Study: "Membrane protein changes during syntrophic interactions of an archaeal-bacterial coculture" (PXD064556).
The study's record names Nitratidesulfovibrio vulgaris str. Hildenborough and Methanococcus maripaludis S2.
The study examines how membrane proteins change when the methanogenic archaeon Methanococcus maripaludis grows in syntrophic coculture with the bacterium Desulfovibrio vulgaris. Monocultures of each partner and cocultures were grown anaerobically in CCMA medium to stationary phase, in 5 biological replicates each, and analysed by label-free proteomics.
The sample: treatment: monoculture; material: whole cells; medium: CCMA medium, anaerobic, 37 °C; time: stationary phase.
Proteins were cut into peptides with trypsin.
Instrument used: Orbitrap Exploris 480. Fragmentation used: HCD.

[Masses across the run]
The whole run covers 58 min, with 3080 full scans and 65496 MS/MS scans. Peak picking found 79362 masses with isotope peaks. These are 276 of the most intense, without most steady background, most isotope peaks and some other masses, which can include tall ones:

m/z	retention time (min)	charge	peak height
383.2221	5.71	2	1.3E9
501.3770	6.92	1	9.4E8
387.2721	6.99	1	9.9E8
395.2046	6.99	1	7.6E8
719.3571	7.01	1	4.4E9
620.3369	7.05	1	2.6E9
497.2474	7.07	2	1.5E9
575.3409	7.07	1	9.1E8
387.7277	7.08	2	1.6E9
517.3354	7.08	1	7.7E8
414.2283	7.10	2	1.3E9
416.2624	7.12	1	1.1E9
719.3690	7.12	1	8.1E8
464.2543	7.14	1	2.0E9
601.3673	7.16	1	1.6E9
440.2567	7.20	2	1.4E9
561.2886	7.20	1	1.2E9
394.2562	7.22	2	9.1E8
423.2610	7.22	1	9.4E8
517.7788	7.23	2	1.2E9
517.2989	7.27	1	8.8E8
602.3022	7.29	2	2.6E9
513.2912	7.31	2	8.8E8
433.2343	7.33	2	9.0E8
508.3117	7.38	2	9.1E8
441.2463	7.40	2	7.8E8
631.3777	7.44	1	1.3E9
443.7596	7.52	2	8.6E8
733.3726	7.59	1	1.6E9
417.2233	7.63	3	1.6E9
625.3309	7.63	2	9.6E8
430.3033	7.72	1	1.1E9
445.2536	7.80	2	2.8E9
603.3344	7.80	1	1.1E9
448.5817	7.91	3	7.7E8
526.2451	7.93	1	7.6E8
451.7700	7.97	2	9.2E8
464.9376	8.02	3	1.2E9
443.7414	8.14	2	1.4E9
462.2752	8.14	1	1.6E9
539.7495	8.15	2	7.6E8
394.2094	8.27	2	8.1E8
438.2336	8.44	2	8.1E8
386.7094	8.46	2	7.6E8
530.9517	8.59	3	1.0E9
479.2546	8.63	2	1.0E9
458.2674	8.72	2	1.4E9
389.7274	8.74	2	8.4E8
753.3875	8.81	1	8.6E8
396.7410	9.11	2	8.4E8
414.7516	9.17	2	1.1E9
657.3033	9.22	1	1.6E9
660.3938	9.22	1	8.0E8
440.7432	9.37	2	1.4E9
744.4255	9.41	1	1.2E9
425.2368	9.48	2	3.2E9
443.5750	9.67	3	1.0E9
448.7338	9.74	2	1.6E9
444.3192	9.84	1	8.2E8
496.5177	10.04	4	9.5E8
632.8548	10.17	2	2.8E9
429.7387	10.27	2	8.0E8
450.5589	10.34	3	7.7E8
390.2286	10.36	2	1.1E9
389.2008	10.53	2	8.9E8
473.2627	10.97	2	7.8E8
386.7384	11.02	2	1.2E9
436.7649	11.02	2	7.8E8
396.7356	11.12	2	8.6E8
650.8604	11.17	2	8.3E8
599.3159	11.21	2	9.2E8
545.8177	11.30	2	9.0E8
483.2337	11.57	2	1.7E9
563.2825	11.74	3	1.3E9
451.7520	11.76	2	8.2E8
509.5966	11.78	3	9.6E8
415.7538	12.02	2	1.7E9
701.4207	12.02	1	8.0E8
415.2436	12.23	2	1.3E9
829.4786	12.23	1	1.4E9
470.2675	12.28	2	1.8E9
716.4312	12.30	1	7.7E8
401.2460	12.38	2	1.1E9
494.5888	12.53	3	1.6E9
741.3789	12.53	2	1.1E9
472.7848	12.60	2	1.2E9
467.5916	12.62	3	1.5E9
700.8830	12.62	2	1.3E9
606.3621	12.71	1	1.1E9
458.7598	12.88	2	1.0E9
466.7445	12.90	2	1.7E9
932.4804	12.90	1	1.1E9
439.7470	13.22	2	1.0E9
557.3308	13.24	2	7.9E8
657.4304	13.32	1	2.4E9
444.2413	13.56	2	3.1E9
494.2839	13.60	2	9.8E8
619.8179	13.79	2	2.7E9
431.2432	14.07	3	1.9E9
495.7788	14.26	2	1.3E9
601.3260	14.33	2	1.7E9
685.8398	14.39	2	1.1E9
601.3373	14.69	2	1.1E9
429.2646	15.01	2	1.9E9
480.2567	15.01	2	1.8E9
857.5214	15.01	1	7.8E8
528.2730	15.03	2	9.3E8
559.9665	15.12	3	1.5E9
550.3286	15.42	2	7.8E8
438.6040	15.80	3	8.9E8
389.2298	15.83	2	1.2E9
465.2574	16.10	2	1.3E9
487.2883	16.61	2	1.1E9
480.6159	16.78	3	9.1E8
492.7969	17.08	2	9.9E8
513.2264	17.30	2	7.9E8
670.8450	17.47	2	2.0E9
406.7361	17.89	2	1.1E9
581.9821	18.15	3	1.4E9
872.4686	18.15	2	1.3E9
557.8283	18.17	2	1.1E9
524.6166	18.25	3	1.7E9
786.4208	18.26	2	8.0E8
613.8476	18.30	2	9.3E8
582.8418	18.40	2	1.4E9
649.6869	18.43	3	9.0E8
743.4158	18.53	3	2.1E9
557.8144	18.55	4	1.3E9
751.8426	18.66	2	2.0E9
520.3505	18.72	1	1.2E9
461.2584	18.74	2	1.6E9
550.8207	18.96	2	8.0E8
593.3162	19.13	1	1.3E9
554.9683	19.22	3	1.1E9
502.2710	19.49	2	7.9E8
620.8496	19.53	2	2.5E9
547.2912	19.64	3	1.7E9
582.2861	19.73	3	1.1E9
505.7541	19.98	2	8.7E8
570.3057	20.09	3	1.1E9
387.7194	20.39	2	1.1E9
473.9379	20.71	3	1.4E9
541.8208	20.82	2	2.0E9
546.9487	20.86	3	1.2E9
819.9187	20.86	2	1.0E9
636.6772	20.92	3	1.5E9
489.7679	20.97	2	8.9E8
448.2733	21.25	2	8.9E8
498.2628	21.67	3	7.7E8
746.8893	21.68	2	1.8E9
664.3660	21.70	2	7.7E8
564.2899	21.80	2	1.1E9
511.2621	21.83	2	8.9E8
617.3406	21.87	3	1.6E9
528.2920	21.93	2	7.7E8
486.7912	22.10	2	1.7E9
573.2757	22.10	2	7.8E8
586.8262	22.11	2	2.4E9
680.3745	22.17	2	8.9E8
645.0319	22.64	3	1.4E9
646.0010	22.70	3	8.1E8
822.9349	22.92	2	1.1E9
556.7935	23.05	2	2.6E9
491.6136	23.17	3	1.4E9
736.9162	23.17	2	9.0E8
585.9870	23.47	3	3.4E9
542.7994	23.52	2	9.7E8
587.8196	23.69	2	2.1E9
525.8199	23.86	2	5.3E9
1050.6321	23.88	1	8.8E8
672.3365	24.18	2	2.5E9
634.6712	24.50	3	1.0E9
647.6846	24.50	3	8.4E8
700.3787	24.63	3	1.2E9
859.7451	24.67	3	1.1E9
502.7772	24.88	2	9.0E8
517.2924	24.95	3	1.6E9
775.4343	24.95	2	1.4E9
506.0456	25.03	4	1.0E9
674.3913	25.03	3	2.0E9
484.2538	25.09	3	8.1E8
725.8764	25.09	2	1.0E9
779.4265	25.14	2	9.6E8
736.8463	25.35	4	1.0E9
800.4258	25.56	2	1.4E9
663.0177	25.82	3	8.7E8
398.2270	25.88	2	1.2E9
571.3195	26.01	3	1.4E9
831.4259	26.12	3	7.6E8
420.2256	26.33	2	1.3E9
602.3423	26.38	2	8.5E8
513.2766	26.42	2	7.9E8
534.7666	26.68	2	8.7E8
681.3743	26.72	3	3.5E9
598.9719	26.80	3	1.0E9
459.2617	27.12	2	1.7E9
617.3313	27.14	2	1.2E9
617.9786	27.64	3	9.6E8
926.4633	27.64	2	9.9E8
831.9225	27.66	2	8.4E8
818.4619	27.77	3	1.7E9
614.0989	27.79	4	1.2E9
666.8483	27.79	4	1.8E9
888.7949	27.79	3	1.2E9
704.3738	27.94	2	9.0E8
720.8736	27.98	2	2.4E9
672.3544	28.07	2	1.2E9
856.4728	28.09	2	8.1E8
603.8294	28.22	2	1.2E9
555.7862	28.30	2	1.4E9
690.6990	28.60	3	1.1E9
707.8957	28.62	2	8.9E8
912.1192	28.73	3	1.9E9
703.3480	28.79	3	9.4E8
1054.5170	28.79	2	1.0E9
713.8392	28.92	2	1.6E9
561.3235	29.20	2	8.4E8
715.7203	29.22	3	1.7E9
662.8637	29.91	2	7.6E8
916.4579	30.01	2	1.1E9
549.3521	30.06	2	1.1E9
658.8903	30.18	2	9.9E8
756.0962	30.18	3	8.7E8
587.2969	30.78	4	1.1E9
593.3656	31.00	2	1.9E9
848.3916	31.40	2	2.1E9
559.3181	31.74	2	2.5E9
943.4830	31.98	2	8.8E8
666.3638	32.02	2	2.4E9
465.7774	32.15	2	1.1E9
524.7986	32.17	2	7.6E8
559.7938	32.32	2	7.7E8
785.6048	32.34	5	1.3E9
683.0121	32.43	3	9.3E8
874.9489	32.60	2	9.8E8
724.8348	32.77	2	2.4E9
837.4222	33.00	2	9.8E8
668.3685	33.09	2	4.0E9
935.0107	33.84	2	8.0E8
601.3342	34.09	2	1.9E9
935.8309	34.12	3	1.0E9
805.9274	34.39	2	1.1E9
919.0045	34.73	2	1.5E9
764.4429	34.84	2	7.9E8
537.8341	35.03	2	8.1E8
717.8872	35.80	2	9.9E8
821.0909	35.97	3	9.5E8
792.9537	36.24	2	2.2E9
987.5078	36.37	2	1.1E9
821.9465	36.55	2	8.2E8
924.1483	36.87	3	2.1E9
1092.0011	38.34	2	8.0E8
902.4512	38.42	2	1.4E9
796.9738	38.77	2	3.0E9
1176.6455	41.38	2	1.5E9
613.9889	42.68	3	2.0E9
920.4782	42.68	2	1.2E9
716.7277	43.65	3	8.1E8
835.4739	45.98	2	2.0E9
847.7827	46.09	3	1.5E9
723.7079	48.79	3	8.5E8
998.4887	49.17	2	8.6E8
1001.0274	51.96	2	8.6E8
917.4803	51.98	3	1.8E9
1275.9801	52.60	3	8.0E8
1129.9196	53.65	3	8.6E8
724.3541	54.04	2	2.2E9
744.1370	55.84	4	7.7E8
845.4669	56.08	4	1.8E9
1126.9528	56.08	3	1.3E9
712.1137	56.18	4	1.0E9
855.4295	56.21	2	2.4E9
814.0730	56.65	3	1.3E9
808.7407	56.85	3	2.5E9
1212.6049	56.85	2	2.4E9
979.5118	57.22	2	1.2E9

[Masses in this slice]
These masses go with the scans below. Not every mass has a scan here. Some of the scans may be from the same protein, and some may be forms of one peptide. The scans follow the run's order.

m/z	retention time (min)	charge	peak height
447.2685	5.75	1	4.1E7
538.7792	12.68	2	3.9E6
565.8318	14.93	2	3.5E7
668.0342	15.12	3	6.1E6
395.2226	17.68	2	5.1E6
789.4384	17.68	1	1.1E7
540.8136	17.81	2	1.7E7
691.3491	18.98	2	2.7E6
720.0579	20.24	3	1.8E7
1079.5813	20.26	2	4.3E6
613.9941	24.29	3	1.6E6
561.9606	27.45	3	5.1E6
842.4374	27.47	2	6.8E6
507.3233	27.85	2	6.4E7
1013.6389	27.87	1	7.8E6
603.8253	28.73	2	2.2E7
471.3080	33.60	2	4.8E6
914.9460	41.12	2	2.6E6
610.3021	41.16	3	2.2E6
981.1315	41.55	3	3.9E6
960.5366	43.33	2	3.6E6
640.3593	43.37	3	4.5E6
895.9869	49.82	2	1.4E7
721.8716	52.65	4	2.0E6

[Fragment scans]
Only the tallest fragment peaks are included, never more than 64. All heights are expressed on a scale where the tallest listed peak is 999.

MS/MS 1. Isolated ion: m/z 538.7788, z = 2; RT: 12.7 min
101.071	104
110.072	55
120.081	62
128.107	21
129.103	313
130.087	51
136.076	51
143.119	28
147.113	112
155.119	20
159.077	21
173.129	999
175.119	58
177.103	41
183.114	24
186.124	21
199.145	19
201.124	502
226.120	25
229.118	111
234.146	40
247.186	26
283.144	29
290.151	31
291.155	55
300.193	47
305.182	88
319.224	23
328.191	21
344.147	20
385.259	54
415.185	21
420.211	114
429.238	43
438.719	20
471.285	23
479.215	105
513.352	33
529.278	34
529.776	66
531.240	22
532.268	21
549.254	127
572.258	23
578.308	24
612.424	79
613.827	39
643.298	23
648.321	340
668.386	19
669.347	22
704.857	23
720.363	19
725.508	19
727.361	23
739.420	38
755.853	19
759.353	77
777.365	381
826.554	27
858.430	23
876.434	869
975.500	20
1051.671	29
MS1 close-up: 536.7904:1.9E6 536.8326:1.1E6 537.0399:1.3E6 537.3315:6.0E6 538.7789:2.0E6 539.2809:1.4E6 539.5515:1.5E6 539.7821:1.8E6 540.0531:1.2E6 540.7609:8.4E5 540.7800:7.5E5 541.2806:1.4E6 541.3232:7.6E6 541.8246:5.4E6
Call: TVVEVEDASK (99%)
Assigned peaks:
  173.129 a2
  876.434 y8
  201.124 b2
  777.365 y7
  648.321 y6
  129.103 y1-H2O
  549.254 y5
  420.211 y4
  147.113 y1
  229.118 VE internal
  305.182 y3
  759.353 y7-H2O
  529.776 p-H2O²⁺
  130.087 y1-NH3
  300.193 b3
  429.238 b4
  234.146 y2
  183.114 b2-H2O
  858.430 y8-H2O
  531.240 y5-H2O
  415.185 VEDA internal
  159.077 AS internal
  344.147 VED internal
  438.719 y8²⁺
  975.500 y9
  199.145 VV internal

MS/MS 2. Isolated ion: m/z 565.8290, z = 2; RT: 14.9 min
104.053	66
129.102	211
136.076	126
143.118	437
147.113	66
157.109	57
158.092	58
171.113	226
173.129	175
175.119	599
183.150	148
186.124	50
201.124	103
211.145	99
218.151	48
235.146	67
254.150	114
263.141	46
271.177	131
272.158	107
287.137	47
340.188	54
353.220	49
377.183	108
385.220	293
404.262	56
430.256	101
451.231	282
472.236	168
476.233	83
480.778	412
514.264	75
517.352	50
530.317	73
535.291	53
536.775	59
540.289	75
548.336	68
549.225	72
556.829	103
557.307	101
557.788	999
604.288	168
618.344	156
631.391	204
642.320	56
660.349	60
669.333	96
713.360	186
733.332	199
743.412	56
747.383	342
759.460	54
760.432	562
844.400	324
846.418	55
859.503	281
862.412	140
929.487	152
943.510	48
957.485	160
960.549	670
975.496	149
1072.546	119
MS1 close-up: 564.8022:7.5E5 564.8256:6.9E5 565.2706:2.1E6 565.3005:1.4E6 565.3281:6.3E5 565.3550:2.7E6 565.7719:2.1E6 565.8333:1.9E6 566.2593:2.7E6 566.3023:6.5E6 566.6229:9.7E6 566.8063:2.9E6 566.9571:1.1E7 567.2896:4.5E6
Call: AVTVENLTKR (90%)
Assigned peaks:
  960.549 y8
  175.119 y1
  760.432 y6
  143.118 a2
  480.778 y8²⁺
  859.503 y7
  171.113 b2
  631.391 y5
  173.129 VT-CO internal
  254.150 b3-H2O
  272.158 b3
  556.829 p-H2O²⁺
  201.124 VT internal
  430.256 y7²⁺
  530.317 y9²⁺
  158.092 y1-NH3
  157.109 y1-H2O
  404.262 y3
  743.412 y6-NH3
  517.352 y4
  353.220 b4-H2O
Probable co-eluting peptide: RIDEGAAMIR/2 at m/z 566.30, with b3 385.220, b4 514.264, y6 618.344, b6 642.320, b7 713.360, y7 747.383, b8 844.400, y8 862.412, b9 957.485, y9 975.496

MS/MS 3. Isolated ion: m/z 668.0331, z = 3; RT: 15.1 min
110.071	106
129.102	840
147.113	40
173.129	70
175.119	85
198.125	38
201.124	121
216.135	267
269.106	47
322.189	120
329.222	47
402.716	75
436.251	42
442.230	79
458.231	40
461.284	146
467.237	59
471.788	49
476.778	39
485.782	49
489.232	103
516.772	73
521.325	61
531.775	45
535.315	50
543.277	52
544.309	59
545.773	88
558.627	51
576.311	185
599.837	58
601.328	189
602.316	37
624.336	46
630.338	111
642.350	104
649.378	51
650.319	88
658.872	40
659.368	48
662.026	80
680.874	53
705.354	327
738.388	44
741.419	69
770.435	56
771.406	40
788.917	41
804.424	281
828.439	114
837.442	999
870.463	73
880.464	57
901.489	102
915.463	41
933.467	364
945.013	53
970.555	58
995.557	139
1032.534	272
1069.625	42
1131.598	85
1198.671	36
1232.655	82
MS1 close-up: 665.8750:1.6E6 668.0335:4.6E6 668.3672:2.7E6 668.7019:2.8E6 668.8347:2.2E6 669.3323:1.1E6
Call: LSKPTDKTVVEVEDASKR (99%)
Assigned peaks:
  837.442 y15²⁺
  933.467 y8
  705.354 y6
  804.424 y7
  1032.534 y9
  216.135 SK internal
  601.328 y16³⁺
  576.311 y5
  461.284 y4
  201.124 b2
  828.439 y15-H2O²⁺
  630.338 y17³⁺
  642.350 b6
  901.489 y16²⁺
  175.119 y1
  1131.598 y10
  1232.655 y11
  662.026 p-H2O³⁺
  442.230 KPTD internal
  402.716 y7²⁺
  516.772 y9²⁺
  173.129 a2
  467.237 y8²⁺
  970.555 b9
  599.837 b11²⁺
  770.435 b7
  680.874 y12²⁺
  945.013 y17²⁺
  543.277 PTDKT internal
  558.627 y15³⁺
  649.378 b12²⁺
  535.315 b10²⁺
  485.782 b9²⁺
  329.222 b3
  624.336 b6-H2O
  738.388 y13²⁺
  436.251 b8²⁺
  1069.625 b10
  788.917 y14²⁺
  915.463 y8-H2O
  458.231 y8-H2O²⁺
  771.406 b14²⁺
  476.778 b9-H2O²⁺
  198.125 SK-H2O internal
  1198.671 b11

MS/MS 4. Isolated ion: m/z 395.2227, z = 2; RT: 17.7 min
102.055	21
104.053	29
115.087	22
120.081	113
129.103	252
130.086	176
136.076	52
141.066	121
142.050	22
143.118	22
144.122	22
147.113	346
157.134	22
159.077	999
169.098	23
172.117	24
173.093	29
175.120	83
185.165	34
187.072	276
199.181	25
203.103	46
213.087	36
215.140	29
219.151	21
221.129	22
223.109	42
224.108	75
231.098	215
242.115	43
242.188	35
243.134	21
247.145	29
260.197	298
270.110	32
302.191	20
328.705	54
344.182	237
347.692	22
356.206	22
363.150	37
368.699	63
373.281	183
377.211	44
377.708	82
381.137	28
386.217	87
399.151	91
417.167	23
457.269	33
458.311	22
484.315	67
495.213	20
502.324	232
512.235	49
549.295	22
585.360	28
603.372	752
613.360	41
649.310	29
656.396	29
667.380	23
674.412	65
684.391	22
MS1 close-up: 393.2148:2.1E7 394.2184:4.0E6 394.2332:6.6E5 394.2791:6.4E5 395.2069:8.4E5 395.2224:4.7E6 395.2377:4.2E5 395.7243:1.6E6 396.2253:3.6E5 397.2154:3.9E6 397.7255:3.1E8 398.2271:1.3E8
Call: DATEILK (99%)
Assigned peaks:
  159.077 a2
  603.372 y5
  147.113 y1
  260.197 y2
  187.072 b2
  129.103 y1-H2O
  344.182 TEI internal
  502.324 y4
  231.098 TE internal
  373.281 y3
  130.086 y1-NH3
  399.151 b4-H2O
  386.217 p-H2O²⁺
  484.315 y4-H2O
  674.412 y6
  328.705 y6-H2O²⁺
  512.235 b5-H2O
  203.103 TE-CO internal
  213.087 TE-H2O internal
  242.188 y2-H2O
  457.269 TEIL internal
  270.110 b3-H2O
  173.093 AT internal
  215.140 EI-CO internal
  656.396 y6-H2O
  585.360 y5-H2O
  417.167 b4
  102.055 imm(E)
  243.134 EI internal
  302.191 y5²⁺

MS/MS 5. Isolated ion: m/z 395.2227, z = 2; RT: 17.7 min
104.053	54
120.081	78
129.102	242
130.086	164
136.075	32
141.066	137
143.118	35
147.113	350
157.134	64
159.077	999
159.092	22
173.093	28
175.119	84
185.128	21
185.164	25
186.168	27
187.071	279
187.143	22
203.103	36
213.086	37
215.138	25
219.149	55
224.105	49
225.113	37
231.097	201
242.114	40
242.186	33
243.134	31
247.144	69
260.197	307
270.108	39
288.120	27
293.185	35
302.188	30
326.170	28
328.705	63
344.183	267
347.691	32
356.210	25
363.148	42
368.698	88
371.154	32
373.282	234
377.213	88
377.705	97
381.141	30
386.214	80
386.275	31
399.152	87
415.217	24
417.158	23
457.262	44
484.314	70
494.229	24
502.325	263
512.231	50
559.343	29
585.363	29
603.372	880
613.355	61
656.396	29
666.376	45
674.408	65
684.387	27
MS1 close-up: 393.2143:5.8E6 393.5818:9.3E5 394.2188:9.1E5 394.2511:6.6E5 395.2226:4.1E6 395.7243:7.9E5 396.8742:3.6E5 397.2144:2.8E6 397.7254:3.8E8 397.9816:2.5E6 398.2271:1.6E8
Same precursor as scan 4 and at about the same time. Recurring here: scan 4's b4, y1, y2, y3, y4, y5, y5²⁺ and y6.
Call: DATEILK (99%)
Assigned peaks:
  159.077 a2
  603.372 y5
  147.113 y1
  260.197 y2
  187.071 b2
  344.183 TEI internal
  502.325 y4
  129.102 y1-H2O
  373.282 y3
  231.097 TE internal
  130.086 y1-NH3
  399.152 b4-H2O
  386.214 p-H2O²⁺
  484.314 y4-H2O
  674.408 y6
  328.705 y6-H2O²⁺
  512.231 b5-H2O
  270.108 b3-H2O
  213.086 TE-H2O internal
  203.103 TE-CO internal
  293.185 y5-H2O²⁺
  242.186 y2-H2O
  243.134 EI internal
  302.188 y5²⁺
  656.396 y6-H2O
  585.363 y5-H2O
  173.093 AT internal
  326.170 TEI-H2O internal
  288.120 b3
  215.138 EI-CO internal
  415.217 ATEI internal
  417.158 b4

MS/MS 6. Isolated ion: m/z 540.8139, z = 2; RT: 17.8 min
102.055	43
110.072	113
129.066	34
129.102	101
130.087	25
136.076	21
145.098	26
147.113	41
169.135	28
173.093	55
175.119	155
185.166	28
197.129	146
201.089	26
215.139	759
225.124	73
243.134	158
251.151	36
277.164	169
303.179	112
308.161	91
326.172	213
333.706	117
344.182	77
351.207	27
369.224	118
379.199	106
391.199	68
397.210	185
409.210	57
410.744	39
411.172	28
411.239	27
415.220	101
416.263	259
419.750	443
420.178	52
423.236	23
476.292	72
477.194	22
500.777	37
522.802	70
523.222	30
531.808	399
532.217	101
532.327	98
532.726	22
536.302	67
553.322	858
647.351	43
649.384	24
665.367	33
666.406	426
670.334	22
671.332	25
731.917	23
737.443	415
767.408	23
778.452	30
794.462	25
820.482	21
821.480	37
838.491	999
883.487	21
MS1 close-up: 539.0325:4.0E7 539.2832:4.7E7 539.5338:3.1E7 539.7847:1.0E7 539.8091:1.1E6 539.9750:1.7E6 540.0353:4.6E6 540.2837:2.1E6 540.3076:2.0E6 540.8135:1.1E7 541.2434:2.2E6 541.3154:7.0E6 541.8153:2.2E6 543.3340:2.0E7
Call: EITAIHLQR (99%)
Assigned peaks:
  838.491 y7
  553.322 y4
  215.139 a2
  419.750 y7²⁺
  666.406 y5
  737.443 y6
  531.808 p-H2O²⁺
  416.263 y3
  326.172 b3-H2O
  397.210 b4-H2O
  277.164 y4²⁺
  243.134 b2
  175.119 y1
  369.224 y6²⁺
  333.706 y5²⁺
  110.072 imm(H)
  303.179 y2
  415.220 b4
  344.182 b3
  225.124 b2-H2O
  476.292 y8²⁺
  173.093 TA internal
  102.055 a1
  647.351 b6-H2O
  410.744 y7-H2O²⁺
  251.151 IH internal
  665.367 b6
  778.452 b7
  411.239 y7-NH3²⁺
  145.098 TA-CO internal
  649.384 y5-NH3
  423.236 TAIH internal
  820.482 y7-H2O

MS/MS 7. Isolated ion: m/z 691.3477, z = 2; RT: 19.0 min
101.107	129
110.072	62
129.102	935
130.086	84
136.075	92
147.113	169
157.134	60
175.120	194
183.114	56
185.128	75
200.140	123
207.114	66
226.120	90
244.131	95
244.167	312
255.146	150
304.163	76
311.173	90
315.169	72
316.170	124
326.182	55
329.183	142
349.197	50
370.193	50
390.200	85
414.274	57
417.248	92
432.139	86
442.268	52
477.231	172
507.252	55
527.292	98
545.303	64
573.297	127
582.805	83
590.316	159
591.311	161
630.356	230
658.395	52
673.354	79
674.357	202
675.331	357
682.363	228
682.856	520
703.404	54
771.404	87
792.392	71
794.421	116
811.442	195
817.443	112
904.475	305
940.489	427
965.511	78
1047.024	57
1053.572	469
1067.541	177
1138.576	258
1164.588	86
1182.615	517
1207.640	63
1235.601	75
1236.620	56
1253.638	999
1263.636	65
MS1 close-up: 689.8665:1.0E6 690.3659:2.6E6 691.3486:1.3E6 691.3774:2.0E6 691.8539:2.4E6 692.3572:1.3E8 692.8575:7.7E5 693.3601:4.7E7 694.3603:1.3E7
Call: KDAYSNILSGGEK (90%)
Assigned peaks:
  129.102 y1-H2O
  904.475 y9
  1138.576 y11
  1067.541 y10
  477.231 y5
  147.113 y1
  590.316 y6
  101.107 a1
  573.297 y6-NH3
  817.443 y8
  244.131 b2
  136.075 imm(Y)
  226.120 b2-H2O
  390.200 y4
  130.086 y1-NH3
  1235.601 b12
  315.169 b3
  792.392 b7
  703.404 y7

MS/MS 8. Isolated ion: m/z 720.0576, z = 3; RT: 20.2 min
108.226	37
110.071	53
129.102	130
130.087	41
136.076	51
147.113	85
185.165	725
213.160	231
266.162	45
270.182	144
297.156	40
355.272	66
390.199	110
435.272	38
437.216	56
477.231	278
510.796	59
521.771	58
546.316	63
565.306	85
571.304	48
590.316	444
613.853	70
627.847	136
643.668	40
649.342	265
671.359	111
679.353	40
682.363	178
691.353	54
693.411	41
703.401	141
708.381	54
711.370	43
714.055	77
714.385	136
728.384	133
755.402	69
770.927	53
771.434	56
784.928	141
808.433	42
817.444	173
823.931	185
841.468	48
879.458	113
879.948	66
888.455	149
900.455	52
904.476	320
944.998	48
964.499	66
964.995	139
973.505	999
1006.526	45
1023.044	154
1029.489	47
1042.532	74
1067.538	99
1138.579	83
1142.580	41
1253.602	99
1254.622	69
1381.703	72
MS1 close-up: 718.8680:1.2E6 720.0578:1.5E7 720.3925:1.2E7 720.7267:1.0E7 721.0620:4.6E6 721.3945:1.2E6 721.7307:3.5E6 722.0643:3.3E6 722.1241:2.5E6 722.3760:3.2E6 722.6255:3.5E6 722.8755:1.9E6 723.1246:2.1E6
Relative to scan 7, the neutral mass is about 776.47 Da heavier. Recurring here: scan 7's y4, y5, y6, y7, y8, y9, y10 and y11.
Call: LVGLEHKKDAYSNILSGGEK (99%)
Assigned peaks:
  973.505 y18²⁺
  185.165 a2
  590.316 y6
  904.476 y9
  477.231 y5
  649.342 y18³⁺
  213.160 b2
  823.931 y15²⁺
  682.363 y19³⁺
  817.444 y8
  1023.044 y19²⁺
  888.455 y16²⁺
  270.182 b3
  703.401 y7
  784.928 b14²⁺
  964.995 y18-NH3²⁺
  627.847 b11²⁺
  714.385 p-NH3³⁺
  728.384 b13²⁺
  129.102 y1-H2O
  671.359 b12²⁺
  390.199 y4
  1253.602 y12
  1067.538 y10
  147.113 y1
  1138.579 y11
  714.055 p-H2O³⁺
  1381.703 y13
  755.402 y14²⁺
  964.499 y18-H2O²⁺
  546.316 b10²⁺
  510.796 b9²⁺
  437.216 GLEH internal
  691.353 y13²⁺
  110.071 imm(H)
  136.076 imm(Y)
  841.468 b15²⁺
  944.998 y17²⁺
  266.162 HK internal
  1006.526 b19²⁺
  130.087 y1-NH3

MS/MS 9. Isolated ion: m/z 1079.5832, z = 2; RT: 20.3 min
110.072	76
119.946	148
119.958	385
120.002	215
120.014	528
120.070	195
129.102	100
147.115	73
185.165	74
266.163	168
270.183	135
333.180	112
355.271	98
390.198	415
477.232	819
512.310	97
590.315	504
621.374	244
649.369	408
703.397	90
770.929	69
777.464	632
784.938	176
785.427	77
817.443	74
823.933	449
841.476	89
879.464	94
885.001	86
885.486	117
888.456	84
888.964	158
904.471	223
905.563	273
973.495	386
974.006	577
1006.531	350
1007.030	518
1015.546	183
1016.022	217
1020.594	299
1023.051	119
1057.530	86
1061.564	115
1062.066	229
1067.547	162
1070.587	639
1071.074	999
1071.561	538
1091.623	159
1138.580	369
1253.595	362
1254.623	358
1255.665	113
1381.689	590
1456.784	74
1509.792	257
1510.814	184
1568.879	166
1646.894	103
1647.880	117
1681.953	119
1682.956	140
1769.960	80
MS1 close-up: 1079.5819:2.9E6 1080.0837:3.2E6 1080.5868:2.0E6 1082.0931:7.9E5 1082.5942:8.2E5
The same neutral mass as scan 8, at another charge and at about the same time. Recurring here: that scan's y10, y11, y12, y13, y15²⁺, y16²⁺, y18²⁺ and y19²⁺.
Call: LVGLEHKKDAYSNILSGGEK (99%)
Assigned peaks:
  1071.074 p-NH3²⁺
  477.232 y5
  1070.587 p-H2O²⁺
  777.464 b7
  1381.689 y13
  1007.030 b19²⁺ iso1
  590.315 y6
  823.933 y15²⁺
  390.198 y4
  649.369 b6
  973.495 y18²⁺
  1138.580 y11
  1253.595 y12
  1006.531 b19²⁺
  1020.594 b9
  905.563 b8
  1509.792 y14
  621.374 a6
  904.471 y9
  784.938 b14²⁺
  266.163 HK internal
  1067.547 y10
  1091.623 b10
  888.964 y16²⁺ iso1
  1682.956 b15 iso1
  270.183 b3
  1681.953 b15
  1023.051 y19²⁺
  333.180 y3
  129.102 y1-H2O
  512.310 b5
  703.397 y7
  841.476 b15²⁺
  888.456 y16²⁺
  110.072 imm(H)
  185.165 a2
  817.443 y8
  147.115 y1

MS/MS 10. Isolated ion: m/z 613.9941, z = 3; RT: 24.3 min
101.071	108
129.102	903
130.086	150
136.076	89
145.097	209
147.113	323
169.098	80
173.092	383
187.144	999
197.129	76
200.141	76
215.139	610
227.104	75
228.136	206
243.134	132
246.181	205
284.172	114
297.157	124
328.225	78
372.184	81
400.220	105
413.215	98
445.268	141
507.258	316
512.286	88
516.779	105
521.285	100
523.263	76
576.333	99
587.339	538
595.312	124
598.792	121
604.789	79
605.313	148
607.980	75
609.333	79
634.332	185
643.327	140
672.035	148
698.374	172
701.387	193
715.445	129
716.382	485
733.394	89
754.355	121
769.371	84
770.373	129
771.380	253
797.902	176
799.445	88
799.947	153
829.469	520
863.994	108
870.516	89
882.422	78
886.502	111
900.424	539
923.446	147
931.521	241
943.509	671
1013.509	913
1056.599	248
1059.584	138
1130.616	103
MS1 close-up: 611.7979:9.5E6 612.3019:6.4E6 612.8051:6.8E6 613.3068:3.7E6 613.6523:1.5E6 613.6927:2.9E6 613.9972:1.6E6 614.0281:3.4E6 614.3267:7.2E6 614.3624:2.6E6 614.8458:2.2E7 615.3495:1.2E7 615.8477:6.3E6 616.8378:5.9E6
Call: RYGEKVALDNVSFDVK (90%)
Assigned peaks:
  129.102 y1-H2O
  716.382 b6-NH3
  147.113 y1
  246.181 y2
  634.332 b5
  797.902 b14²⁺
  130.086 y1-NH3
  923.446 y8
  595.312 y5
  516.779 b9²⁺
  733.394 b6
  136.076 imm(Y)
  607.980 p-H2O³⁺
Probable co-eluting peptide: TALNIEPETIK/2 at m/z 614.85, with b2 173.092, b4 400.220, y5 587.339, y7 829.469, y8 943.509, y9 1056.599

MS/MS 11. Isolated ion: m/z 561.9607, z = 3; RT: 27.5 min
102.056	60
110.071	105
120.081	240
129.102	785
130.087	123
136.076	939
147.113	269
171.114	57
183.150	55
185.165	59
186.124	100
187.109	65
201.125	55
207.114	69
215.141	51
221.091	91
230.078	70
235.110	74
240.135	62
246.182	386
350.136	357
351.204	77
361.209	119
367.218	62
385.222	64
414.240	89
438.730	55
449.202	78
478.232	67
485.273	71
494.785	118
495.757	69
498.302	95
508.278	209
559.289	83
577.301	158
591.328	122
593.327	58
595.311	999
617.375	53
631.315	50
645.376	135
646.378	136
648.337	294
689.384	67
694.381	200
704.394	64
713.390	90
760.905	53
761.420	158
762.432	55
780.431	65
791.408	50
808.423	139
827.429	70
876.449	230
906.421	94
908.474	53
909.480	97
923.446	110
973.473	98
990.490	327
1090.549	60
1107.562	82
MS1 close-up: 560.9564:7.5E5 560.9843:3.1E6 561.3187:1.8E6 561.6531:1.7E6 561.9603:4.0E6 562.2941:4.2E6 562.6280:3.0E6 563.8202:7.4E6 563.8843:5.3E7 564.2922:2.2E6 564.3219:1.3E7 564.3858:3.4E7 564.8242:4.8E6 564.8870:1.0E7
Against scan 10, the neutral mass is about 156.10 Da lighter. The peaks in common include scan 10's y1, y2, y5 and y8. Moved by the same mass, divided by the ion's charge: that scan's b5 to 478.232 (b4 here), b6 to 577.301 (b5 here), b9²⁺ to 438.730 (b8²⁺ here).
Call: YGEKVALDNVSFDVK (99%)
Assigned peaks:
  595.311 y5
  136.076 imm(Y)
  129.102 y1-H2O
  246.182 y2
  350.136 b3
  990.490 b9
  648.337 b6
  147.113 y1
  120.081 imm(F)
  876.449 b8
  508.278 y4
  694.381 y6
  577.301 b5
  761.420 b7
  808.423 y7
  130.087 y1-NH3
  361.209 y3
  923.446 y8
  973.473 b9-NH3
  906.421 y8-NH3
  221.091 b2
  559.289 b5-H2O
  1107.562 y10
  449.202 VSFD internal
  235.110 SF internal
  230.078 DN internal
  207.114 SF-CO internal
  478.232 b4
  187.109 VS internal
  102.056 imm(E)
  1090.549 y10-NH3
  171.114 VA internal
  438.730 b8²⁺
  760.905 y14²⁺
  631.315 b6-NH3
Probable co-eluting peptide: RVEIFKSEVIEFGK/3 at m/z 560.98, with y3 351.204, b3 385.222, b4 498.302, y5 593.327, b5 645.376, y8 908.474

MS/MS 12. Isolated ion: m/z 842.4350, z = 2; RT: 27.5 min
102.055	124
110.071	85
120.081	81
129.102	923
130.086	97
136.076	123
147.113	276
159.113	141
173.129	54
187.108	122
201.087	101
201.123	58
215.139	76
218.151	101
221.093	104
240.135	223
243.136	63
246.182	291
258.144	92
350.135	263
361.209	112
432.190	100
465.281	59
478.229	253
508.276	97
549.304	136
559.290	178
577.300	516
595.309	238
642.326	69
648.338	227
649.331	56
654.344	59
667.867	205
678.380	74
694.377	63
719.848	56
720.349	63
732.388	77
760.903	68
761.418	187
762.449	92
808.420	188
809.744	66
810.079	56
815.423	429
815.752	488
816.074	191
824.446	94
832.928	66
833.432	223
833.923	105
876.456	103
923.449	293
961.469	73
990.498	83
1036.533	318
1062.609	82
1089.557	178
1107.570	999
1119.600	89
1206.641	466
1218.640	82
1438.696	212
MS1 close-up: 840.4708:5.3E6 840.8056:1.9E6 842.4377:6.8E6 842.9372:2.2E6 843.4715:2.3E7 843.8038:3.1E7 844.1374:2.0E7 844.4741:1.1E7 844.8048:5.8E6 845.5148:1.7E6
Same neutral mass as scan 11, in a different charge state and at about the same time. Recurring here: that scan's y3, y4, y5, y6, y7, y8, y10 and y14²⁺.
Call: YGEKVALDNVSFDVK (99%)
Assigned peaks:
  1107.570 y10
  129.102 y1-H2O
  577.300 b5
  1206.641 y11
  1036.533 y9
  923.449 y8
  246.182 y2
  147.113 y1
  350.135 b3
  478.229 b4
  595.309 y5
  648.338 b6
  833.432 p-H2O²⁺
  240.135 EK-H2O internal
  1438.696 b13
  667.867 y12²⁺
  808.420 y7
  761.418 b7
  1089.557 b10
  559.290 b5-H2O
  159.113 VS-CO internal
  549.304 a5
  102.055 imm(E)
  136.076 imm(Y)
  187.108 VS internal
  361.209 y3
  833.923 p-NH3²⁺
  221.093 b2
  876.456 b8
  508.276 y4
  130.086 y1-NH3
  258.144 EK internal
  990.498 b9
  120.081 imm(F)
  732.388 y13²⁺
  760.903 y14²⁺
  720.349 b13²⁺ iso1
  694.377 y6
  719.848 b13²⁺

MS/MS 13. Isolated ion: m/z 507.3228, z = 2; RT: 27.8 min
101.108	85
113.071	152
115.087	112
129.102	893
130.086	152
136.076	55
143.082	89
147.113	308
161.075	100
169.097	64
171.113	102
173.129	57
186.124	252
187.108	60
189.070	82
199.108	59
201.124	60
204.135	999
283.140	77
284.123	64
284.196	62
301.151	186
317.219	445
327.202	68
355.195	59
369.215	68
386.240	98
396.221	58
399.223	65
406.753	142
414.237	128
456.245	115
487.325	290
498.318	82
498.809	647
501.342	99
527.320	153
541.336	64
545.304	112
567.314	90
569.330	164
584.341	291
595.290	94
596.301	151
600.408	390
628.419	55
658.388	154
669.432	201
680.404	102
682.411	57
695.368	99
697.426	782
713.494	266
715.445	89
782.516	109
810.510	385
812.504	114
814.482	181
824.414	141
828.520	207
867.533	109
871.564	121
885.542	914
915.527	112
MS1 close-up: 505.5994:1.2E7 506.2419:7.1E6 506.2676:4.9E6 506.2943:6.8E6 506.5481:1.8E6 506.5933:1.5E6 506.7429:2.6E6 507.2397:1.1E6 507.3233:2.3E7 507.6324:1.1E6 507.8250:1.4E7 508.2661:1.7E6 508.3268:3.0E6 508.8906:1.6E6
Call: KGDILGIIGK (99%)
Assigned peaks:
  204.135 y2
  885.542 y9
  129.102 y1-H2O
  697.426 b7
  498.809 p-NH3²⁺
  317.219 y3
  600.408 y6
  810.510 b8
  147.113 y1
  584.341 b6
  487.325 y5
  713.494 y7
  186.124 b2
  828.520 y8
  669.432 a7
  301.151 b3
  527.320 b5
  130.086 y1-NH3
  414.237 b4
  867.533 b9
  782.516 a8
  680.404 b7-NH3
  171.113 LG internal
  386.240 a4
  567.314 b6-NH3
  101.108 a1
  498.318 p-H2O²⁺
  283.140 b3-H2O
  399.223 GDIL internal
  284.123 b3-NH3
  169.097 b2-NH3
  284.196 ILG internal
  187.108 y2-NH3
  396.221 b4-H2O

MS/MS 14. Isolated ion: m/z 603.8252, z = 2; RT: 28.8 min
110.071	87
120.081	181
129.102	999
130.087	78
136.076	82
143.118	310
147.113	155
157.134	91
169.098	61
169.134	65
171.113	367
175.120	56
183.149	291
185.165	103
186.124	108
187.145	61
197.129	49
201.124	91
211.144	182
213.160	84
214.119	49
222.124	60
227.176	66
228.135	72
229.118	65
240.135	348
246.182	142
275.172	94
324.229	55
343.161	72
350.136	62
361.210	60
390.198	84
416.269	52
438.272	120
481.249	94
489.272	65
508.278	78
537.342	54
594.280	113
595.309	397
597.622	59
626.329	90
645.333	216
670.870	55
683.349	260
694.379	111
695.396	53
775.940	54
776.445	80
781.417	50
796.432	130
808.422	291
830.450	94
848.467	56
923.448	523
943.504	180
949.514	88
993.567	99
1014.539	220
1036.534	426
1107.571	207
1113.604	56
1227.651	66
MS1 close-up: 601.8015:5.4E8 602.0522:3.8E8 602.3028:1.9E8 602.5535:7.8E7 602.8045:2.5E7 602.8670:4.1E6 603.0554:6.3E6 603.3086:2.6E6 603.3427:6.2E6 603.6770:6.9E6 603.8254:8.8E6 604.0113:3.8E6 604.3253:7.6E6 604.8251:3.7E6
Compared with scan 12, this peptide measures about 477.22 Da lighter. Recurring here: that scan's y3, y4, y5, y6, y7, y8, y9 and y10. Shifted by that mass: that scan's b6 to 171.113 (b2 here).
Call: VALDNVSFDVK (99%)
Assigned peaks:
  129.102 y1-H2O
  923.448 y8
  1036.534 y9
  595.309 y5
  171.113 b2
  143.118 a2
  808.422 y7
  1107.571 y10
  120.081 imm(F)
  147.113 y1
  246.182 y2
  694.379 y6
  508.278 y4
  130.087 y1-NH3
  343.161 LDN internal
  350.136 SFD internal
  361.210 y3

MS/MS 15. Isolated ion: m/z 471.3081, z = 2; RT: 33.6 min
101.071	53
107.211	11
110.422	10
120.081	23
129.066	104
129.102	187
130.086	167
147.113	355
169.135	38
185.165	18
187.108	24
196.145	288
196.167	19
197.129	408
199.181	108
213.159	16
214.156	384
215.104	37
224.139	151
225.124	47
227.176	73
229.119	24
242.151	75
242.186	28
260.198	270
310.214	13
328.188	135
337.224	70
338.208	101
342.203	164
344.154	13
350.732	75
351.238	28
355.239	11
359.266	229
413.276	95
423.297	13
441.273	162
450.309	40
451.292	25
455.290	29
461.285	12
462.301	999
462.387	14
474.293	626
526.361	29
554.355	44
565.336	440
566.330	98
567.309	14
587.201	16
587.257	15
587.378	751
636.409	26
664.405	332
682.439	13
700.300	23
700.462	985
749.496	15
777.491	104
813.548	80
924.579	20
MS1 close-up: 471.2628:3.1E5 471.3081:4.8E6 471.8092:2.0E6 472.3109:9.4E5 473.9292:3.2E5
Call: QILLDVLK (99%)
Assigned peaks:
  462.301 p-H2O²⁺
  700.462 y6
  587.378 y5
  474.293 y4
  565.336 b5-H2O
  214.156 a2
  147.113 y1
  664.405 b6-H2O
  260.198 y2
  359.266 y3
  129.102 y1-H2O
  130.086 y1-NH3
  342.203 LLD internal
  441.273 LLDV internal
  224.139 b2-H2O
  328.188 LDV internal
  199.181 IL-CO internal
  777.491 b7-H2O
  338.208 b3-NH3
  813.548 y7
  242.151 b2
  350.732 y6²⁺
  227.176 IL internal
  337.224 b3-H2O
  101.071 a1
  225.124 b2-NH3
  450.309 b4-H2O
  215.104 DV internal
  455.290 ILLD internal
  242.186 y2-H2O
  451.292 b4-NH3
  229.119 LD internal
  187.108 DV-CO internal
  185.165 VL-CO internal
  213.159 VL internal
  355.239 b3

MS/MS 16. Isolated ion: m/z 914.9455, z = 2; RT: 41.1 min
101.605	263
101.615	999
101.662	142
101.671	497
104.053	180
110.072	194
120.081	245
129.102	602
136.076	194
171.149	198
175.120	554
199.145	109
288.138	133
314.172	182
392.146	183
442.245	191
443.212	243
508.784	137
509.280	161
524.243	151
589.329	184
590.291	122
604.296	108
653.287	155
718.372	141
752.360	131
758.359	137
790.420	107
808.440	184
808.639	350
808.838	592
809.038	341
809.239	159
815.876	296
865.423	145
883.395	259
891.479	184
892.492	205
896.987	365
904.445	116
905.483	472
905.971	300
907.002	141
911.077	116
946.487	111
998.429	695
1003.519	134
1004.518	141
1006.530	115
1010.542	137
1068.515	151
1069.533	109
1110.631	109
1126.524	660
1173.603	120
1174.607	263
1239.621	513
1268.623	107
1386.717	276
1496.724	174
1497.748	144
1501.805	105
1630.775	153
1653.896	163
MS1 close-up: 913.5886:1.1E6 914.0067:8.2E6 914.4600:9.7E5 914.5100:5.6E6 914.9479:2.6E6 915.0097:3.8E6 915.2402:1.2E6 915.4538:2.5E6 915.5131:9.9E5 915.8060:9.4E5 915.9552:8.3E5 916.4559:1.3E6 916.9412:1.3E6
Call: VVDEFLKDMVEAYDR (99%)
Assigned peaks:
  998.429 y8
  1126.524 y9
  175.120 y1
  1239.621 y10
  815.876 y13²⁺
  883.395 y7
  120.081 imm(F)
  443.212 b4
  171.149 a2
  136.076 imm(Y)
  392.146 DEF internal
  314.172 b3
  104.053 imm(M)
  653.287 y5
  524.243 y4
  865.423 y14²⁺
  758.359 y12²⁺
  752.360 y6
  590.291 b5
  946.487 b8
  199.145 b2
Probable co-eluting peptide: GLRDLVAVVGEEALTER/2 at m/z 914.01, with b4 442.245, y5 589.329, y6 718.372, y8 904.445

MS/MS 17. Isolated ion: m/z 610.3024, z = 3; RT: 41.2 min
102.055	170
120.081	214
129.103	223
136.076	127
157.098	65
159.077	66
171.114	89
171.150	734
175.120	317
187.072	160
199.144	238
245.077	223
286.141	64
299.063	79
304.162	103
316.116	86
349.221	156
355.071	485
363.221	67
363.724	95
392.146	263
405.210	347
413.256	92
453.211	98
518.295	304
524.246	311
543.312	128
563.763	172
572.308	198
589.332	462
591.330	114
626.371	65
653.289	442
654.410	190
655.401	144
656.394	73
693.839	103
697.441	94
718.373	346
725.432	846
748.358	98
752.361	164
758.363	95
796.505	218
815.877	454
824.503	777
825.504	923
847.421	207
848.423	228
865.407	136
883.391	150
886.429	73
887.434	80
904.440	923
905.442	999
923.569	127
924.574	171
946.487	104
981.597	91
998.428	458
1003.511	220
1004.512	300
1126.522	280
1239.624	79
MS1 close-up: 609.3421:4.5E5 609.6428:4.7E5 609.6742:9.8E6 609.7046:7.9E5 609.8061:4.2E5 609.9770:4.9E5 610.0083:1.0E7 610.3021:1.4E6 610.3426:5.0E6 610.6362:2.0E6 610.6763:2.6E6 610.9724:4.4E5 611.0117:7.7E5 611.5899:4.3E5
Same neutral mass as scan 16, in a different charge state and at about the same time. Recurring here: scan 16's y6, y7, y8, y9, y10, y12²⁺, y13²⁺ and y14²⁺.
Call: VVDEFLKDMVEAYDR (99%)
Assigned peaks:
  171.150 a2
  998.428 y8
  815.877 y13²⁺
  653.289 y5
  175.120 y1
  524.246 y4
  1126.522 y9
  392.146 DEF internal
  199.144 b2
  120.081 imm(F)
  563.763 y9²⁺
  102.055 imm(E)
  752.361 y6
  883.391 y7
  865.407 y14²⁺
  136.076 imm(Y)
  946.487 b8
  693.839 y11²⁺
  453.211 y3
  758.363 y12²⁺
  1239.624 y10
Probable co-eluting peptide: GLRDLVAVVGEEALTER/3 at m/z 609.67, with b2 171.114, y2 304.162, y3 405.210, y4 518.295, y5 589.332, y6 718.373, b7 725.432, b8 824.503, y7 847.421, y8 904.440, b9 923.569, y9 1003.511

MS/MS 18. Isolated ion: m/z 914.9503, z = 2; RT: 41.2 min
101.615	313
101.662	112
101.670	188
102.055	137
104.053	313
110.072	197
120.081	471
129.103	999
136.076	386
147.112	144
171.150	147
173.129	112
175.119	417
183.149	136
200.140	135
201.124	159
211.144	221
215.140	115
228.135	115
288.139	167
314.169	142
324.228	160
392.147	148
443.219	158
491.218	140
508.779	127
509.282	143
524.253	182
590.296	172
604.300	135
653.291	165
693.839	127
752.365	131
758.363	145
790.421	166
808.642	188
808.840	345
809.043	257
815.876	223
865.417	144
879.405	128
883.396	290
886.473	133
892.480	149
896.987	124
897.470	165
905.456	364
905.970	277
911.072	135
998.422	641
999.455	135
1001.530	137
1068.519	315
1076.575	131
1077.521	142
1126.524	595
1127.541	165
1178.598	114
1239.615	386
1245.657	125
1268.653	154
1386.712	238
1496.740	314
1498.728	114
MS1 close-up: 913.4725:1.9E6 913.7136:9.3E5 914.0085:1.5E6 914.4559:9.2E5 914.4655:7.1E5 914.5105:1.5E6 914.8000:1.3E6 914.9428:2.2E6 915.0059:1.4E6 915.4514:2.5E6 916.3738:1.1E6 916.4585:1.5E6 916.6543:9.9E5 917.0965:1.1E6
Same neutral mass as scan 17, at another charge and at about the same time. Recurring here: scan 17's y7, y8, y9, y10, y11²⁺, y12²⁺, y13²⁺ and y14²⁺.
Call: VVDEFLKDMVEAYDR (99%)
Assigned peaks:
  998.422 y8
  1126.524 y9
  120.081 imm(F)
  175.119 y1
  136.076 imm(Y)
  1239.615 y10
  104.053 imm(M)
  883.396 y7
  815.876 y13²⁺
  524.253 y4
  653.291 y5
  443.219 b4
  392.147 DEF internal
  171.150 a2
  758.363 y12²⁺
  865.417 y14²⁺
  1077.521 b9
  314.169 b3
  491.218 VDEF internal
  102.055 imm(E)
  752.365 y6
  693.839 y11²⁺

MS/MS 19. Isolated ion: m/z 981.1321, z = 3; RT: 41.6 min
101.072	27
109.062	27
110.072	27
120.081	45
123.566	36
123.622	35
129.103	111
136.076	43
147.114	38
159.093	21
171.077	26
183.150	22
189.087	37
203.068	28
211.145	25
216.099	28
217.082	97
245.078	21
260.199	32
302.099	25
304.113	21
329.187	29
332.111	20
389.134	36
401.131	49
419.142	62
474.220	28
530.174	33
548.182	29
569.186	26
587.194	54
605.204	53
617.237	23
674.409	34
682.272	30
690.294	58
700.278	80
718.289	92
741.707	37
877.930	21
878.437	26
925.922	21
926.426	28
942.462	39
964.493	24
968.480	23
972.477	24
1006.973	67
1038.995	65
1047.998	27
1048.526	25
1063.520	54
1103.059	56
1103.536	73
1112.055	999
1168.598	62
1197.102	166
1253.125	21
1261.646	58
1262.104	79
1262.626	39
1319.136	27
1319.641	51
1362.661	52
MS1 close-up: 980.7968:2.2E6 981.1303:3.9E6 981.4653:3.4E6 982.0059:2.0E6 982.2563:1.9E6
Call: TDSDEGLPLEEEMEEYRKDATEILK as its M+1 isotope (99%)
Assigned peaks:
  1112.055 y18²⁺
  1197.102 y20²⁺
  129.103 y1-H2O
  217.082 b2
  718.289 b7
  700.278 b7-H2O
  1103.536 y18-NH3²⁺
  1006.973 y16²⁺
  419.142 b4
  1168.598 y19²⁺
  690.294 a7
  1103.059 y18-H2O²⁺
  587.194 b6-H2O
  1063.520 y17²⁺
  605.204 b6
  1362.661 y23²⁺
  1319.641 y22²⁺ iso1
  401.131 b4-H2O
  136.076 imm(Y)
  942.462 y15²⁺
  147.114 y1
  189.087 a2
  389.134 SDEG internal
  674.409 y6
  530.174 b5-H2O
  260.199 y2
  548.182 b5
  203.068 DS internal
  1319.136 y22²⁺
  878.437 y14²⁺ iso1
  302.099 DEG internal
  211.145 LP internal
  183.150 LP-CO internal
  877.930 y14²⁺
  1253.125 y21-NH3²⁺
  304.113 b3
  245.078 DE internal
  332.111 SDE internal

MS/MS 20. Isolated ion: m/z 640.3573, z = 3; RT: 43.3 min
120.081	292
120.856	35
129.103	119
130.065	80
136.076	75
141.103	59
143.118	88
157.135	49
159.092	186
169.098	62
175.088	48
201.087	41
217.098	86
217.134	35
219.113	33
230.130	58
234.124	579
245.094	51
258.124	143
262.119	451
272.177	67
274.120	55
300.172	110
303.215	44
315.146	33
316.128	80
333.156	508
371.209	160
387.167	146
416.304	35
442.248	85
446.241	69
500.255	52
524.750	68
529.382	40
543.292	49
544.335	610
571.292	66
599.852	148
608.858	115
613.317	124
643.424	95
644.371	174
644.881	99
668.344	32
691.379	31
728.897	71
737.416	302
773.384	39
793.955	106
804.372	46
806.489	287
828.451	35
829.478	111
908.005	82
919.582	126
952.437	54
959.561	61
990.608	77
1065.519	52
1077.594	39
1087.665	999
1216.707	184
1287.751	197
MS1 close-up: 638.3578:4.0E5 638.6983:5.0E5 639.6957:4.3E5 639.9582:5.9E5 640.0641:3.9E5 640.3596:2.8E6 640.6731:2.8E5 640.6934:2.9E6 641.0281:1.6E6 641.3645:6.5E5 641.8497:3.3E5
Call: NFALWAEPAIYNIIRK (99%)
Assigned peaks:
  1087.665 y9
  544.335 y9²⁺
  234.124 a2
  333.156 b3
  262.119 b2
  737.416 y12²⁺
  120.081 imm(F)
  806.489 y6
  1287.751 y11
  159.092 imm(W)
  1216.707 y10
  644.371 y11²⁺
  371.209 ALW internal
  599.852 y10-H2O²⁺
  387.167 WAE internal
  258.124 WA internal
  919.582 y7
  129.103 y1-H2O
  608.858 y10²⁺
  829.478 y14²⁺
  300.172 LW internal
  793.955 y13²⁺
  643.424 y5
  442.248 ALWA internal
  316.128 b3-NH3
  990.608 y8
  136.076 imm(Y)
  728.897 y12-NH3²⁺
  446.241 b4
  272.177 LW-CO internal
  169.098 PA internal
  141.103 PA-CO internal
  230.130 WA-CO internal
  500.255 LWAE internal
  245.094 b2-NH3
  303.215 y2
  201.087 AE internal
  529.382 y4
  416.304 y3
  219.113 FA internal
  315.146 b3-H2O

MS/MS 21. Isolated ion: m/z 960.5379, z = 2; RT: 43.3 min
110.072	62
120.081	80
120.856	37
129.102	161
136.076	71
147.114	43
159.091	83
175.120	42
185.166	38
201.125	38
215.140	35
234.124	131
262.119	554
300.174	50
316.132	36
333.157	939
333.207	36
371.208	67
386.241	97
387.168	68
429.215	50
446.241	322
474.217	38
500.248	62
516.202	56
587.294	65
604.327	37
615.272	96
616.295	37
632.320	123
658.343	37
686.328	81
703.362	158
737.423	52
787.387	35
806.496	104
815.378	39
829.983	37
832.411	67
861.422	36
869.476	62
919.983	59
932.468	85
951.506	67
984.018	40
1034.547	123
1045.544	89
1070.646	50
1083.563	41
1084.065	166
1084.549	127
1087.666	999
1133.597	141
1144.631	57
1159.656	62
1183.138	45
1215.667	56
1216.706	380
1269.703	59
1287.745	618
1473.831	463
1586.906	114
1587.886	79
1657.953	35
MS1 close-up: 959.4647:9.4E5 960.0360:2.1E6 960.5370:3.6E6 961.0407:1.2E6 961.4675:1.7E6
Call: NFALWAEPAIYNIIRK as its M+1 isotope (99%)
Assigned peaks:
  1087.666 y9
  333.157 b3
  1287.745 y11
  262.119 b2
  1473.831 y12
  1216.706 y10
  446.241 b4
  129.102 y1-H2O
  703.362 b6
  234.124 a2
  632.320 b5
  1586.906 y13
  806.496 y6
  159.091 imm(W)
  686.328 b6-NH3
  120.081 imm(F)
  136.076 imm(Y)
  387.168 WAE internal
  832.411 b7
  371.208 ALW internal
  500.248 LWAE internal
  737.423 y12²⁺
  429.215 b4-NH3
  1070.646 y9-NH3
  300.174 LW internal
  147.114 y1
  815.378 b7-NH3
  604.327 a5
  316.132 b3-NH3
  1657.953 y14

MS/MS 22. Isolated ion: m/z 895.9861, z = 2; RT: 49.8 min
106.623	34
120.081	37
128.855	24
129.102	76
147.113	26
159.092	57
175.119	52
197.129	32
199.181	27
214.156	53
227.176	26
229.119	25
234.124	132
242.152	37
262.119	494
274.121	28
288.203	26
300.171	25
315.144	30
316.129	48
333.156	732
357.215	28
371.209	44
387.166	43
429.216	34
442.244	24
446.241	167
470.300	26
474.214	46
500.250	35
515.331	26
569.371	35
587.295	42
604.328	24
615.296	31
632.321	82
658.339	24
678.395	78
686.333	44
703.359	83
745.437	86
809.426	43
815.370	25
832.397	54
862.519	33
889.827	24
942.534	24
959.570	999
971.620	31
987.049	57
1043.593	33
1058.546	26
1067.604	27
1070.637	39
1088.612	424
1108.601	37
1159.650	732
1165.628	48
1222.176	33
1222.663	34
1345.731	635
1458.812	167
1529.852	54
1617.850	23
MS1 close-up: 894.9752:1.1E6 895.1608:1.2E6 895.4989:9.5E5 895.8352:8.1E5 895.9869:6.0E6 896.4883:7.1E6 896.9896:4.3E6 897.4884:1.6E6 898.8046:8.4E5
Against scan 20, the neutral mass is about 128.09 Da lighter. Recurring here: that scan's b2, b3 and b4. Moved by the same mass: scan 20's y2 to 175.119 (y1 here), y3 to 288.203 (y2 here), y5 to 515.331 (y4 here), y6 to 678.395 (y5 here), y8 to 862.519 (y7 here).
Call: NFALWAEPAIYNIIR (99%)
Assigned peaks:
  959.570 y8
  333.156 b3
  1159.650 y10
  1345.731 y11
  262.119 b2
  1088.612 y9
  446.241 b4
  1458.812 y12
  234.124 a2
  703.359 b6
  632.321 b5
  678.395 y5
  159.092 imm(W)
  1529.852 y13
  832.397 b7
  175.119 y1
  316.129 b3-NH3
  371.209 ALW internal
  686.333 b6-NH3
  387.166 WAE internal
  120.081 imm(F)
  500.250 LWAE internal
  429.216 b4-NH3
  862.519 y7
  615.296 b5-NH3
  315.144 b3-H2O
  199.181 II-CO internal
  227.176 II internal
  515.331 y4
  288.203 y2
  300.171 LW internal
  815.370 b7-NH3
  442.244 ALWA internal
  942.534 y8-NH3
  604.328 a5

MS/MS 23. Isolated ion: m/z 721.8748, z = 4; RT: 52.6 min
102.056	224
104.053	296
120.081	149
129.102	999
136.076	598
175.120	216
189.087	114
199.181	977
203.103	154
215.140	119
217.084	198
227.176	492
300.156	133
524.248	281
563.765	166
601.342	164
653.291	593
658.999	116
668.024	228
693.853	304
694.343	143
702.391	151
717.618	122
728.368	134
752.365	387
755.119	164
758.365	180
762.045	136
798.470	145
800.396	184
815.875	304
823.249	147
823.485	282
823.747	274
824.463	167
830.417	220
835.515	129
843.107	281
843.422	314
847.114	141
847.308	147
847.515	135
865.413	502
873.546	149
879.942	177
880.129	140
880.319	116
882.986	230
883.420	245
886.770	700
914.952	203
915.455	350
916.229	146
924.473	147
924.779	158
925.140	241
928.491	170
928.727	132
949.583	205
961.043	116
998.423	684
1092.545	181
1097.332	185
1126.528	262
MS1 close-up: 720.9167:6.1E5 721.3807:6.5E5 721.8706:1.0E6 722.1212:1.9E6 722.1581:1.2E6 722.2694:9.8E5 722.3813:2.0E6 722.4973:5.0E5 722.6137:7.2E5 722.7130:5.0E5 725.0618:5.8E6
Relative to scan 18, this peptide measures about 1055.58 Da heavier. The peaks in common include scan 18's y5, y6, y8, y9, y11²⁺, y12²⁺, y13²⁺ and y14²⁺.
Call: IIMKDTPEKVVDEFLKDMVEAYDR (90%)
Assigned peaks:
  199.181 a2
  886.770 y22³⁺
  998.423 y8
  136.076 imm(Y)
  653.291 y5
  865.413 y14²⁺
  227.176 b2
  752.365 y6
  915.455 y15²⁺ iso1
  693.853 y11²⁺
  815.875 y13²⁺
  104.053 imm(M)
  524.248 y4
  1126.528 y9
  883.420 y7
  668.024 b17³⁺
  102.056 imm(E)
  175.120 y1
  914.952 y15²⁺
  217.084 DT internal
  800.396 y20³⁺
  758.365 y12²⁺
  928.491 b8
  563.765 y9²⁺
  601.342 b5
  702.391 b6
  120.081 imm(F)
  924.473 y23³⁺
  762.045 y19³⁺
  728.368 y18³⁺
  300.156 VEA internal
  717.618 p-NH3⁴⁺
  189.087 DT-CO internal

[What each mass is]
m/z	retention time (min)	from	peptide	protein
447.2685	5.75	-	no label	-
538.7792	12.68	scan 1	TVVEVEDASK	ATP/GTP-binding site motif A (P-loop):ABC transporter:AAA ATPase (Q6LWS6)
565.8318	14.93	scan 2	AVTVENLTKR	ATP/GTP-binding site motif A (P-loop):ABC transporter:AAA ATPase (Q6LWS6)
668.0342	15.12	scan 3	LSKPTDKTVVEVEDASKR	ATP/GTP-binding site motif A (P-loop):ABC transporter:AAA ATPase (Q6LWS6)
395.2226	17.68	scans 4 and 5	DATEILK	ATP/GTP-binding site motif A (P-loop):ABC transporter:AAA ATPase (Q6LWS6)
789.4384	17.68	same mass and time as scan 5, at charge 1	DATEILK	ATP/GTP-binding site motif A (P-loop):ABC transporter:AAA ATPase (Q6LWS6)
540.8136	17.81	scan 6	EITAIHLQR	ATP/GTP-binding site motif A (P-loop):ABC transporter:AAA ATPase (Q6LWS6)
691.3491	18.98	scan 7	KDAYSNILSGGEK	ATP/GTP-binding site motif A (P-loop):ABC transporter:AAA ATPase (Q6LWS6)
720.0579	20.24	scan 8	LVGLEHKKDAYSNILSGGEK	ATP/GTP-binding site motif A (P-loop):ABC transporter:AAA ATPase (Q6LWS6)
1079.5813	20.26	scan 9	LVGLEHKKDAYSNILSGGEK	ATP/GTP-binding site motif A (P-loop):ABC transporter:AAA ATPase (Q6LWS6)
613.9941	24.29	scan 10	RYGEKVALDNVSFDVK	ATP/GTP-binding site motif A (P-loop):ABC transporter:AAA ATPase (Q6LWS6)
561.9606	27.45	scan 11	YGEKVALDNVSFDVK	ATP/GTP-binding site motif A (P-loop):ABC transporter:AAA ATPase (Q6LWS6)
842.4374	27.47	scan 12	YGEKVALDNVSFDVK	ATP/GTP-binding site motif A (P-loop):ABC transporter:AAA ATPase (Q6LWS6)
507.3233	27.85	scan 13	KGDILGIIGK	ATP/GTP-binding site motif A (P-loop):ABC transporter:AAA ATPase (Q6LWS6)
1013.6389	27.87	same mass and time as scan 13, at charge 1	KGDILGIIGK	ATP/GTP-binding site motif A (P-loop):ABC transporter:AAA ATPase (Q6LWS6)
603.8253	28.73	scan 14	VALDNVSFDVK	ATP/GTP-binding site motif A (P-loop):ABC transporter:AAA ATPase (Q6LWS6)
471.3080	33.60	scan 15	QILLDVLK	ATP/GTP-binding site motif A (P-loop):ABC transporter:AAA ATPase (Q6LWS6)
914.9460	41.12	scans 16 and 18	VVDEFLKDMVEAYDR	ATP/GTP-binding site motif A (P-loop):ABC transporter:AAA ATPase (Q6LWS6)
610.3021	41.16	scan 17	VVDEFLKDMVEAYDR	ATP/GTP-binding site motif A (P-loop):ABC transporter:AAA ATPase (Q6LWS6)
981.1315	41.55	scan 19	TDSDEGLPLEEEMEEYRKDATEILK as its M+1 isotope	ATP/GTP-binding site motif A (P-loop):ABC transporter:AAA ATPase (Q6LWS6)
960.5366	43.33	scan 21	NFALWAEPAIYNIIRK as its M+1 isotope	ATP/GTP-binding site motif A (P-loop):ABC transporter:AAA ATPase (Q6LWS6)
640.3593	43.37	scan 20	NFALWAEPAIYNIIRK	ATP/GTP-binding site motif A (P-loop):ABC transporter:AAA ATPase (Q6LWS6)
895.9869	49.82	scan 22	NFALWAEPAIYNIIR	ATP/GTP-binding site motif A (P-loop):ABC transporter:AAA ATPase (Q6LWS6)
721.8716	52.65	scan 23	IIMKDTPEKVVDEFLKDMVEAYDR	ATP/GTP-binding site motif A (P-loop):ABC transporter:AAA ATPase (Q6LWS6)

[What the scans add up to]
- Scans 1, 2, 3, 4, 5, 6, 7, 8, 9, 10, 11, 12, 13, 14, 15, 16, 17, 18, 19, 20, 21, 22 and 23: 17 peptides of ATP/GTP-binding site motif A (P-loop):ABC transporter:AAA ATPase (MMP1630, Q6LWS6). These scans cover residues 2-36, 70-94, 100-144, 180-187 and 222-263 of its 549 residues.